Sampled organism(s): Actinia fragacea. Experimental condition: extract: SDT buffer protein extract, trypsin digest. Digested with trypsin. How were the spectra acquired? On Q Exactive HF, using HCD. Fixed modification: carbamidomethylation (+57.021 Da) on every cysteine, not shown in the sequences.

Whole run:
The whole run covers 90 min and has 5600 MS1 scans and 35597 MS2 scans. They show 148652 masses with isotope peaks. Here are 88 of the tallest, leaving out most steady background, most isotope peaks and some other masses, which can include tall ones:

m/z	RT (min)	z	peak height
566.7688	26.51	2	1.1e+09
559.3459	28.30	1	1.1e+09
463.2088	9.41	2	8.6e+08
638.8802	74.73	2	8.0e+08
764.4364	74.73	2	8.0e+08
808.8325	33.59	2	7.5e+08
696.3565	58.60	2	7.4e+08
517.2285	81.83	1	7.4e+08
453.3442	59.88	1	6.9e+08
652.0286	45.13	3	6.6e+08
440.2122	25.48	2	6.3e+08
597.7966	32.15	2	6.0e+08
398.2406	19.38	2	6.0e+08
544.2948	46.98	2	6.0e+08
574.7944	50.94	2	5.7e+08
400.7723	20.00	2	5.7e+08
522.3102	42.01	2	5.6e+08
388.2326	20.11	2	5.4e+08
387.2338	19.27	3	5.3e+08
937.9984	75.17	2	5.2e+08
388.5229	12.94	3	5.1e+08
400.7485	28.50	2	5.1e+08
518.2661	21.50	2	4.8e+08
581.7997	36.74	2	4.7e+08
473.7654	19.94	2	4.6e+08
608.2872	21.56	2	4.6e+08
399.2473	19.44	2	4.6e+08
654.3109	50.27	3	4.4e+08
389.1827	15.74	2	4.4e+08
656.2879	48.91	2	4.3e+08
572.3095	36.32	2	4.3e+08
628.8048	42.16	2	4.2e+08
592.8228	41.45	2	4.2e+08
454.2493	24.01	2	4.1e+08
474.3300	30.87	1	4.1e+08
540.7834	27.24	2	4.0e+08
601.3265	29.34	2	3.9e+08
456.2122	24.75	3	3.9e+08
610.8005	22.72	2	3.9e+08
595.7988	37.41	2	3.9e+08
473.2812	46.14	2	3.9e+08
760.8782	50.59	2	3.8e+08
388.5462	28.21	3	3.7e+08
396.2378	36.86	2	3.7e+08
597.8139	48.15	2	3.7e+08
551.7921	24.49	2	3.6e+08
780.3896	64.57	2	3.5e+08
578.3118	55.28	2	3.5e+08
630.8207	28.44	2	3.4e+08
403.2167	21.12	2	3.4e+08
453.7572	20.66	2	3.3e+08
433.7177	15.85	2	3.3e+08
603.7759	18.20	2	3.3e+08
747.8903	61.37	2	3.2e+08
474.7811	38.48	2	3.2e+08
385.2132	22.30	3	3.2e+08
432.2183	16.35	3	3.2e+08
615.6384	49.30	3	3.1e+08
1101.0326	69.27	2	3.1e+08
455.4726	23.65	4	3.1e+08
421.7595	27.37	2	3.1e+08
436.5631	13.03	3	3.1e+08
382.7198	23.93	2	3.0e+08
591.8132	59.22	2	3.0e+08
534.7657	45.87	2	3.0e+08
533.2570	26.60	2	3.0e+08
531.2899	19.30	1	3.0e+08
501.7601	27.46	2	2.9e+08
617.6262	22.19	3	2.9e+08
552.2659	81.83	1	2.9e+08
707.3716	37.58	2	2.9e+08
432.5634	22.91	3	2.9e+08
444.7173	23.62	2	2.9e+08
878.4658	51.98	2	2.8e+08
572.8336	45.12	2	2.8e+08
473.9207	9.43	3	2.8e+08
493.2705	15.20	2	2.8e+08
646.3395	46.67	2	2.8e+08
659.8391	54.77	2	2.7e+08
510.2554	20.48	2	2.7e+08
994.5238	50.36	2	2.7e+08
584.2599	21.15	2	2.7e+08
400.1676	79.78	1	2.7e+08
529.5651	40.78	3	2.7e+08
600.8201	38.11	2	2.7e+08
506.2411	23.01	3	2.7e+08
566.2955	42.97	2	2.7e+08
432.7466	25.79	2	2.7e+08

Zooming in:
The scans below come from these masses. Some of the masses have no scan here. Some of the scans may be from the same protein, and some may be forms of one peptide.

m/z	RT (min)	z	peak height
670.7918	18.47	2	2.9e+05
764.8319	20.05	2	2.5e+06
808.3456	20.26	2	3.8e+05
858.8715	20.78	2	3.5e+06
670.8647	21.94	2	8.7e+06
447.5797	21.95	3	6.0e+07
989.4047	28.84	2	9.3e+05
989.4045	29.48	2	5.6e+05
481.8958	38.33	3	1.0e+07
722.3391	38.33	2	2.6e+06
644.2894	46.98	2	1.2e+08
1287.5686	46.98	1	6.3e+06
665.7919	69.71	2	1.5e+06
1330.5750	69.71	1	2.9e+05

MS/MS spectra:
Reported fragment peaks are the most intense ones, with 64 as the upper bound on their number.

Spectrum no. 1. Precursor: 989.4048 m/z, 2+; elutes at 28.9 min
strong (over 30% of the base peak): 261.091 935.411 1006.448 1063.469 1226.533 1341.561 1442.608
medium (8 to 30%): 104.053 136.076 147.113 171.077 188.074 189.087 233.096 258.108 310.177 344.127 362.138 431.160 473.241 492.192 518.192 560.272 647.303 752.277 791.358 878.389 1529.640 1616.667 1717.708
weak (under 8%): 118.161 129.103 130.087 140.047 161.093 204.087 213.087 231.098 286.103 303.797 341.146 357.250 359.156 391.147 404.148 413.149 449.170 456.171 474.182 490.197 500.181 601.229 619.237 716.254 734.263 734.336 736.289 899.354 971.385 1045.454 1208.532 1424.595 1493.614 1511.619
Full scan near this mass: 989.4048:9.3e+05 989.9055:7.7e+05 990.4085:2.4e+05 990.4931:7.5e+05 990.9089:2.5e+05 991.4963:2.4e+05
Top hit: METSSTN(deam)YGAGSGSSSYYK, 99%
Peak annotations: imm. M (104.053) | y1-H2O (129.103) | y1-NH3 (130.087) | imm. Y (136.076) | y1 (147.113) | int TS-CO (161.093) | int TS-H2O (171.077) | int TS (189.087) | int ET-H2O (213.087) | int ET (231.098) | a2 (233.096) | b2 (261.091) | y2 (310.177) | b3-H2O (344.127) | b3 (362.138) | int SSTN(deam) (391.147) | b4-H2O (431.160) | b4 (449.170) | y3 (473.241) | b5-H2O (518.192) | y4 (560.272) | b6-H2O (619.237) | y5 (647.303) | b7-H2O (734.263) | y6 (734.336) | b7 (752.277) | y7 (791.358) | y8 (878.389) | y9 (935.411) | y10 (1006.448) | y11-H2O (1045.454) | y11 (1063.469) | y12-H2O (1208.532) | y12 (1226.533) | y13 (1341.561) | y14-H2O (1424.595) | y14 (1442.608) | y15-H2O (1511.619) | y15 (1529.640) | y16 (1616.667) | y17 (1717.708)

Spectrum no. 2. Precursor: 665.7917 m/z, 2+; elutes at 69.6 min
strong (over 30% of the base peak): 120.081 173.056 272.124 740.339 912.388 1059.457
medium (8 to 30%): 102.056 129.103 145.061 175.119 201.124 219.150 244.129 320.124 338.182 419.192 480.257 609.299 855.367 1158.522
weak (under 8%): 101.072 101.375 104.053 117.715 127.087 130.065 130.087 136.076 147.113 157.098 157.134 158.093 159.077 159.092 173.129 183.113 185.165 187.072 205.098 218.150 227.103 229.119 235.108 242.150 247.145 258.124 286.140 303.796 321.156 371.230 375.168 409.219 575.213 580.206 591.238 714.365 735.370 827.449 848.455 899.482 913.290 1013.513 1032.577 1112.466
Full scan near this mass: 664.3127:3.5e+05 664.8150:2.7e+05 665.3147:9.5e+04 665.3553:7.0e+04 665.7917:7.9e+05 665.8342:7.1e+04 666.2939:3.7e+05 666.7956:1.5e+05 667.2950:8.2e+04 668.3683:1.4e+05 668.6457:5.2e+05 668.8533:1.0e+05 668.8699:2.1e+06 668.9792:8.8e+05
Top hit: (carb)-EVFGDMEAAYR, 90%
Peak annotations: imm. E (102.056) | imm. M (104.053) | imm. F (120.081) | imm. Y (136.076) | a1 (145.061) | y1-NH3 (158.093) | b1 (173.056) | y1 (175.119) | int FG (205.098) | int VF-CO (219.150) | int AY (235.108) | a2 (244.129) | int VF (247.145) | b2 (272.124) | int FGD (320.124) | y2-NH3 (321.156) | y2 (338.182) | y3 (409.219) | b3 (419.192) | y4 (480.257) | b5 (591.238) | y5 (609.299) | y6 (740.339) | y7 (855.367) | y8 (912.388) | y9 (1059.457) | y10 (1158.522)

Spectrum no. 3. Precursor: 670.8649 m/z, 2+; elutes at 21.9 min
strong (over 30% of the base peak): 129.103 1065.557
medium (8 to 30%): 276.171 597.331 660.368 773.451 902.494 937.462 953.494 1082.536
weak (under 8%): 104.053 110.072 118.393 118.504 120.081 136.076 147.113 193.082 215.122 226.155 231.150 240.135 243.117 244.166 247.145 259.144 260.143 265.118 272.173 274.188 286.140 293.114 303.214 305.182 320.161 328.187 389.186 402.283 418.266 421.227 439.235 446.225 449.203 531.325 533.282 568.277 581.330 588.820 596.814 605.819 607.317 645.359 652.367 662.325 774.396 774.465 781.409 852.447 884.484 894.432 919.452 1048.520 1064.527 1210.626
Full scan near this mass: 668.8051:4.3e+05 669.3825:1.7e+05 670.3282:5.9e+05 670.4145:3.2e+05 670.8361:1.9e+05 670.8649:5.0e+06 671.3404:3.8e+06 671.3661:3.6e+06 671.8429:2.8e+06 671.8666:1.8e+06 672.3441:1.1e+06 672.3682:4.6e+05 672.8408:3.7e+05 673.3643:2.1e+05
Top hit: FKYEIEEVRK, 99%
Peak annotations: imm. F (120.081) | y1-H2O (129.103) | imm. Y (136.076) | y1 (147.113) | b2-NH3 (259.144) | int YE-CO (265.118) | b2 (276.171) | int YE (293.114) | y2 (303.214) | y3 (402.283) | b3-H2O (421.227) | b3 (439.235) | y4 (531.325) | y8++ (533.282) | b4 (568.277) | y9-NH3++ (588.820) | y9++ (597.331) | y5 (660.368) | y6 (773.451) | y7-H2O (884.484) | y7 (902.494) | y8 (1065.557)
Probable second peptide in the scan: MKETAEAYLGTK/2 at m/z 671.34, with b2 (260.143) | y3 (305.182) | b3 (389.186) | y4 (418.266) | y5 (581.330) | y6 (652.367) | y7 (781.409) | y8 (852.447) | y9 (953.494) | y10 (1082.536) | y11 (1210.626)

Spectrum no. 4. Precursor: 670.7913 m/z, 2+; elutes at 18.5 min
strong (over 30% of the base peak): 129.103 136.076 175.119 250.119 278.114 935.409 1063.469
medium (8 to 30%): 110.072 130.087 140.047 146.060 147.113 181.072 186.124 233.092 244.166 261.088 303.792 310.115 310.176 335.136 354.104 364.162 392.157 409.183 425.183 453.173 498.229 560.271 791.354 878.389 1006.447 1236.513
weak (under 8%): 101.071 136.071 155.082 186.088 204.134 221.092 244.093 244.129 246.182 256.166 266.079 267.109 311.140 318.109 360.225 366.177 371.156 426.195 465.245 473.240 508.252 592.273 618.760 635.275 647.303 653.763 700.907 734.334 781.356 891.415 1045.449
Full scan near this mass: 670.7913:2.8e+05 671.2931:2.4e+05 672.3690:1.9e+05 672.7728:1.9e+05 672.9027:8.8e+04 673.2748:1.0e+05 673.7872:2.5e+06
Relative to scan 1, the neutral mass is about 637.23 Da lighter. Shared peaks include that scan's y4, y5, y6, y7, y8, y9, y10 and y11.
Top hit: NYGAGSGSSSYYK, 99%
Peak annotations: y1-H2O (129.103) | y1-NH3 (130.087) | imm. Y (136.076) | y1 (147.113) | int GAG (186.088) | int YG (221.092) | a2 (250.119) | b2-NH3 (261.088) | b2 (278.114) | y2 (310.176) | b3-NH3 (318.109) | b3 (335.136) | y3 (473.240) | y4 (560.271) | y5 (647.303) | y6 (734.334) | y7 (791.354) | y8 (878.389) | y9 (935.409) | y10 (1006.447) | y11-H2O (1045.449) | y11 (1063.469)

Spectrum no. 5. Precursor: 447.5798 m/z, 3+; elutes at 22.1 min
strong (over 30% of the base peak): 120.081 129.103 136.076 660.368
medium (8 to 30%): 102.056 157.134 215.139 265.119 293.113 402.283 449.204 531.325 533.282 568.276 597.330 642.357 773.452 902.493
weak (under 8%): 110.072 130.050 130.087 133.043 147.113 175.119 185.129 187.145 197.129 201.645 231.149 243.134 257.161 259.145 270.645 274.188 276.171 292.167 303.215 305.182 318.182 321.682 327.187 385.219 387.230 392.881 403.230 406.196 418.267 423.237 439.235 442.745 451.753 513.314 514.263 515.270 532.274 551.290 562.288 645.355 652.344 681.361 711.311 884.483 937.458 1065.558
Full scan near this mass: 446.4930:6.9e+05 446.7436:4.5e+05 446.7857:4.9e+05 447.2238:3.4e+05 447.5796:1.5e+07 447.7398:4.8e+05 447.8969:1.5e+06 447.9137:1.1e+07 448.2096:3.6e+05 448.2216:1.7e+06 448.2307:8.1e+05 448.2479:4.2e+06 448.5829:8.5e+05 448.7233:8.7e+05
The same neutral mass as scan 3, in a different charge state and at about the same time. Shared peaks include scan 3's y3, y4, y5, y6, y7, y8, y8++ and y9++.
Top hit: FKYEIEEVRK, 99%
Peak annotations: imm. E (102.056) | imm. F (120.081) | y1-H2O (129.103) | y1-NH3 (130.087) | imm. Y (136.076) | y1 (147.113) | y3++ (201.645) | int EI-CO (215.139) | int EI (243.134) | y4-H2O++ (257.161) | b2-NH3 (259.145) | int YE-CO (265.119) | b2 (276.171) | int KY (292.167) | int YE (293.113) | y2 (303.215) | y5-H2O++ (321.682) | int EVR (385.219) | y6++ (387.230) | y3 (402.283) | int YEI (406.196) | b3 (439.235) | y7-H2O++ (442.745) | y7++ (451.753) | y4-H2O (513.314) | int EEVR (514.263) | y4 (531.325) | y8++ (533.282) | b4 (568.276) | y9++ (597.330) | y5-H2O (642.357) | y5 (660.368) | b5 (681.361) | y6 (773.452) | y7-H2O (884.483) | y7 (902.493) | y8 (1065.558)

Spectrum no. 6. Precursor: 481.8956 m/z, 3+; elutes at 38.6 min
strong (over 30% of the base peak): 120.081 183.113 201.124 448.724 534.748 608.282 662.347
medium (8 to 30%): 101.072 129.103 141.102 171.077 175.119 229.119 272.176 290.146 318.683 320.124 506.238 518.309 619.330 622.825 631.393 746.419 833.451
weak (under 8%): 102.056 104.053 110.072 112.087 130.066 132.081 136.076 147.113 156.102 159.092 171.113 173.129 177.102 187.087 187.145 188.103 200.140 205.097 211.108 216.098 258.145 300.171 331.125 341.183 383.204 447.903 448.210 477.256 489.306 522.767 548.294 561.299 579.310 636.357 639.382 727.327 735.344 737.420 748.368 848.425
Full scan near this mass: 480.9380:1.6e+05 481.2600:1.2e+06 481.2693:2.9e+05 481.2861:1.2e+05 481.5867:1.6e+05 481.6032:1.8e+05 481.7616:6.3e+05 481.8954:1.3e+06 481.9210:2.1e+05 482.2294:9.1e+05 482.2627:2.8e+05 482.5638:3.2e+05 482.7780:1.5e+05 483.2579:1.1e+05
Top hit: EVFGDMEAAYRR, 99%
Peak annotations: a1 (102.056) | imm. M (104.053) | imm. R-NH3 (112.087) | imm. F (120.081) | imm. Y (136.076) | y1 (175.119) | int FG-CO (177.102) | a2 (201.124) | int FG (205.097) | b2-H2O (211.108) | b2 (229.119) | y5++ (318.683) | int FGD (320.124) | y6++ (383.204) | y7++ (448.724) | y3-NH3 (477.256) | y8++ (506.238) | y9++ (534.748) | y4-NH3 (548.294) | y10++ (608.282) | y5-NH3 (619.330) | y5 (636.357) | y6-NH3 (748.368)

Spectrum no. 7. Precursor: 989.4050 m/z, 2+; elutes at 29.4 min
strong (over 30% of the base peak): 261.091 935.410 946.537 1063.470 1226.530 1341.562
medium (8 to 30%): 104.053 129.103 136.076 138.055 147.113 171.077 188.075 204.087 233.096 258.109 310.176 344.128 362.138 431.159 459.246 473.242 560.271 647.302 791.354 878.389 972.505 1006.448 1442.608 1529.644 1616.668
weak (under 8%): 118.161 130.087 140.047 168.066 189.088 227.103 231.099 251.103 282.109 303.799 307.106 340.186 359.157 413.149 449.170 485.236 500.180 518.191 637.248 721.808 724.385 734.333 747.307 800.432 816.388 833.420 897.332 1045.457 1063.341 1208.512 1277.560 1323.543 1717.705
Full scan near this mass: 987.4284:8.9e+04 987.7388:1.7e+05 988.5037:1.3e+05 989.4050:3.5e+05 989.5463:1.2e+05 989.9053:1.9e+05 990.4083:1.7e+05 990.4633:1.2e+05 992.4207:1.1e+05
Same precursor as scan 1. Recurring here: that scan's y10, y11, y12, y13, y14, y15, y16 and y17.
Top hit: METSSTN(deam)YGAGSGSSSYYK, 99%
Peak annotations: imm. M (104.053) | y1-H2O (129.103) | y1-NH3 (130.087) | imm. Y (136.076) | y1 (147.113) | int TS-H2O (171.077) | int TS (189.088) | int ET (231.099) | a2 (233.096) | int SY (251.103) | b2 (261.091) | y2 (310.176) | b3-H2O (344.128) | b3 (362.138) | b4-H2O (431.159) | b4 (449.170) | y3 (473.242) | b5-H2O (518.191) | y4 (560.271) | b6 (637.248) | y5 (647.302) | y14++ (721.808) | y6 (734.333) | y7 (791.354) | y8 (878.389) | b8-H2O (897.332) | y9 (935.410) | y10 (1006.448) | y11-H2O (1045.457) | y11 (1063.470) | y12-H2O (1208.512) | y12 (1226.530) | y13-H2O (1323.543) | y13 (1341.562) | y14 (1442.608) | y15 (1529.644) | y16 (1616.668) | y17 (1717.705)

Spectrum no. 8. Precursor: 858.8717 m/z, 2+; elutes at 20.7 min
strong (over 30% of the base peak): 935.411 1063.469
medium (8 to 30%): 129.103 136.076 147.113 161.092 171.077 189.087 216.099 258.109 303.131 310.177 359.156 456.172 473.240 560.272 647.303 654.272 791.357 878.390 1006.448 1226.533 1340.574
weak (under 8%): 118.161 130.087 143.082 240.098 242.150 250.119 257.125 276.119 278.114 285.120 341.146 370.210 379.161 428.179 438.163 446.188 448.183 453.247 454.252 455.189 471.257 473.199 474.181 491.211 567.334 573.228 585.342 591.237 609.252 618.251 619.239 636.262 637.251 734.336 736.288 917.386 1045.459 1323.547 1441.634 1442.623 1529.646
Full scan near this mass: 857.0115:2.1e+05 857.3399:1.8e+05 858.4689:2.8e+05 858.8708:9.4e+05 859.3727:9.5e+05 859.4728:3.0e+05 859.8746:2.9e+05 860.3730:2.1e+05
Compared with scan 4, the neutral mass is about 376.16 Da heavier. Shared peaks include scan 4's y4, y5, y6, y7, y8, y9, y10 and y11. Shifted by that mass: that scan's b2 to 654.272 (b6 here).
Top hit: TSSTNYGAGSGSSSYYK, 99%
Peak annotations: y1-H2O (129.103) | y1-NH3 (130.087) | imm. Y (136.076) | y1 (147.113) | a2 (161.092) | b2-H2O (171.077) | b2 (189.087) | int TN (216.099) | int NY-CO (250.119) | b3-H2O (258.109) | b3 (276.119) | int NY (278.114) | int STN-H2O (285.120) | int STN (303.131) | y2 (310.177) | b4-H2O (359.156) | int TNY (379.161) | b5-H2O (473.199) | y3 (473.240) | b5-NH3 (474.181) | b5 (491.211) | y4 (560.272) | b6-H2O (636.262) | b6-NH3 (637.251) | y5 (647.303) | b6 (654.272) | y6 (734.336) | y7 (791.357) | y8 (878.390) | y9 (935.411) | y10 (1006.448) | y11-H2O (1045.459) | y11 (1063.469) | y12 (1226.533) | y13-NH3 (1323.547) | y13 (1340.574) | y14 (1441.634)

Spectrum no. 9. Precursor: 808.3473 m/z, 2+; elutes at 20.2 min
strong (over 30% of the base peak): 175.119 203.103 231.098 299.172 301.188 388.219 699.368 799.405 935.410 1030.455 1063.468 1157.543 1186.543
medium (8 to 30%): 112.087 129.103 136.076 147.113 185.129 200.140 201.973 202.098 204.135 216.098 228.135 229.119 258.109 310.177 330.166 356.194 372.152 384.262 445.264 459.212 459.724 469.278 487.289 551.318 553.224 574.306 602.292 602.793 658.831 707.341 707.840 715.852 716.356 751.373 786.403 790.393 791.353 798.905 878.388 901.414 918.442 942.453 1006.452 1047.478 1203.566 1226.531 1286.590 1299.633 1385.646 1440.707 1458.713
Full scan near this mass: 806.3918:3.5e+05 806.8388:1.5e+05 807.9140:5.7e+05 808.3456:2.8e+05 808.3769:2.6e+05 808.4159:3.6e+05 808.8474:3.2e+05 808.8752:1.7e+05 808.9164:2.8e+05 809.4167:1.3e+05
Against scan 8, the neutral mass is about 101.05 Da lighter. Recurring here: that scan's y1, y2, y7, y8, y9, y10, y11 and y12. Shifted by that mass: that scan's b6 to 553.224 (b5 here).
Top hit: SSTNYGAGSGSSSYYK, 99%
Peak annotations: y1-H2O (129.103) | imm. Y (136.076) | y1 (147.113) | b3-H2O (258.109) | y2 (310.177) | b4-H2O (372.152) | b5 (553.224) | y7 (791.353) | y8 (878.388) | y9 (935.410) | y10 (1006.452) | y11 (1063.468) | y12 (1226.531)

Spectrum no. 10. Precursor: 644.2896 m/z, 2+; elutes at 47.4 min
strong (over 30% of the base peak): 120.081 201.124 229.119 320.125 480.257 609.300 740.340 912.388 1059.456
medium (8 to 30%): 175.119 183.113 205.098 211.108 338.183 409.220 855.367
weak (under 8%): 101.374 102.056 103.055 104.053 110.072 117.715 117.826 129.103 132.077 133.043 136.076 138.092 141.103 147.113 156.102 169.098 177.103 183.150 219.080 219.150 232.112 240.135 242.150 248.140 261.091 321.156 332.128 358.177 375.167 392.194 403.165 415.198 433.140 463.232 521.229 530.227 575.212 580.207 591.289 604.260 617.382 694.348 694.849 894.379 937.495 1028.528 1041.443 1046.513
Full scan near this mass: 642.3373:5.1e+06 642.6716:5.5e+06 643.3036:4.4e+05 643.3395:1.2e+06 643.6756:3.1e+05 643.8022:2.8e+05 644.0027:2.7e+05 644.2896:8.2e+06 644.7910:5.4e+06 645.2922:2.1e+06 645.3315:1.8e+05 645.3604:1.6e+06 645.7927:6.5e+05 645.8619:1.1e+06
Relative to scan 2, the neutral mass is about 43.00 Da lighter. The peaks in common include scan 2's y2, y3, y4, y5, y6, y7, y8 and y9. Moved by the same mass: scan 2's b2 to 229.119.
Top hit: EVFGDMEAAYR, 99%
Peak annotations: a1 (102.056) | imm. M (104.053) | imm. F (120.081) | imm. Y (136.076) | y1 (175.119) | int FG-CO (177.103) | a2 (201.124) | int FG (205.098) | b2-H2O (211.108) | b2 (229.119) | int ME (261.091) | int FGD (320.125) | y2-NH3 (321.156) | int MEA (332.128) | y2 (338.183) | b3-H2O (358.177) | y3-NH3 (392.194) | int MEAA (403.165) | y3 (409.220) | b4-H2O (415.198) | int GDME (433.140) | y4-NH3 (463.232) | y4 (480.257) | y9-H2O++ (521.229) | y9++ (530.227) | y5-H2O (591.289) | y5 (609.300) | y6 (740.340) | y7 (855.367) | y8-H2O (894.379) | y8 (912.388) | y9-H2O (1041.443) | y9 (1059.456)

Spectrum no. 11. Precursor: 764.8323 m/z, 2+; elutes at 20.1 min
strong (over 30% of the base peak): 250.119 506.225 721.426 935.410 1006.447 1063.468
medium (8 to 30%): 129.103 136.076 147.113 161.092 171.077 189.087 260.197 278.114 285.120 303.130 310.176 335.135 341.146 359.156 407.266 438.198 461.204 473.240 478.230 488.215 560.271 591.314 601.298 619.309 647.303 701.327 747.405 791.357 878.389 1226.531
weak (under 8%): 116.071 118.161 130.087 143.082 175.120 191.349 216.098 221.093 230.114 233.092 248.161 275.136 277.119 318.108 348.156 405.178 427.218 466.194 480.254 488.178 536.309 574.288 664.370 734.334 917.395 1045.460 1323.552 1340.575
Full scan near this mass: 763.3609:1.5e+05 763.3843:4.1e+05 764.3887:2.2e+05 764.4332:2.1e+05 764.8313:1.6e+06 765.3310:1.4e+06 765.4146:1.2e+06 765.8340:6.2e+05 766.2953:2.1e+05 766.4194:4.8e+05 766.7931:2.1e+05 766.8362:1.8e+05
Relative to scan 9, the neutral mass is about 87.03 Da lighter. The peaks in common include scan 9's y1, y2, y7, y8, y9, y10, y11 and y12. Moved by the same mass: that scan's b5 to 466.194 (b4 here).
Top hit: STNYGAGSGSSSYYK, 99%
Peak annotations: y1-H2O (129.103) | y1-NH3 (130.087) | imm. Y (136.076) | y1 (147.113) | a2 (161.092) | b2-H2O (171.077) | b2 (189.087) | int TN (216.098) | int YG (221.093) | int NY-CO (250.119) | a3 (275.136) | int NY (278.114) | b3-H2O (285.120) | b3 (303.130) | y2 (310.176) | int NYG (335.135) | a4 (438.198) | b4 (466.194) | y3 (473.240) | y4 (560.271) | y5 (647.303) | y6 (734.334) | y7 (791.357) | y8 (878.389) | y9-H2O (917.395) | y9 (935.410) | y10 (1006.447) | y11-H2O (1045.460) | y11 (1063.468) | y12 (1226.531) | y13-NH3 (1323.552) | y13 (1340.575)

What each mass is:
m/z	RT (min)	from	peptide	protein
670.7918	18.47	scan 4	NYGAGSGSSSYYK	Major antigen-like (A0A6P8ILG1)
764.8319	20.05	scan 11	STNYGAGSGSSSYYK	Major antigen-like (A0A6P8ILG1)
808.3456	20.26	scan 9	SSTNYGAGSGSSSYYK	Major antigen-like (A0A6P8ILG1)
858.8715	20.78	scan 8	TSSTNYGAGSGSSSYYK	Major antigen-like (A0A6P8ILG1)
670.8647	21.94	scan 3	FKYEIEEVRK	Major antigen-like (A0A6P8ILG1)
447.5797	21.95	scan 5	FKYEIEEVRK	Major antigen-like (A0A6P8ILG1)
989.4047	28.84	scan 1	METSSTN(deam)YGAGSGSSSYYK	Major antigen-like (A0A6P8ILG1)
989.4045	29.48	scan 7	METSSTN(deam)YGAGSGSSSYYK	Major antigen-like (A0A6P8ILG1)
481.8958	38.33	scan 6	EVFGDMEAAYRR	Major antigen-like (A0A6P8ILG1)
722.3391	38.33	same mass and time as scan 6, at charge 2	EVFGDMEAAYRR	Major antigen-like (A0A6P8ILG1)
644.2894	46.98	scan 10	EVFGDMEAAYR	Major antigen-like (A0A6P8ILG1)
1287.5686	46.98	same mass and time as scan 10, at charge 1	EVFGDMEAAYR	Major antigen-like (A0A6P8ILG1)
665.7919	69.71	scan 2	(carb)-EVFGDMEAAYR	Major antigen-like (A0A6P8ILG1)
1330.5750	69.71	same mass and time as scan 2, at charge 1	(carb)-EVFGDMEAAYR	Major antigen-like (A0A6P8ILG1)

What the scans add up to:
- Scans 1, 2, 3, 4, 5, 6, 7, 8, 9, 10 and 11: 8 peptides of Major antigen-like (LOC116302485, A0A6P8ILG1, Actinia tenebrosa). These scans cover residues 15-33 and 60-81 of its 2835 residues.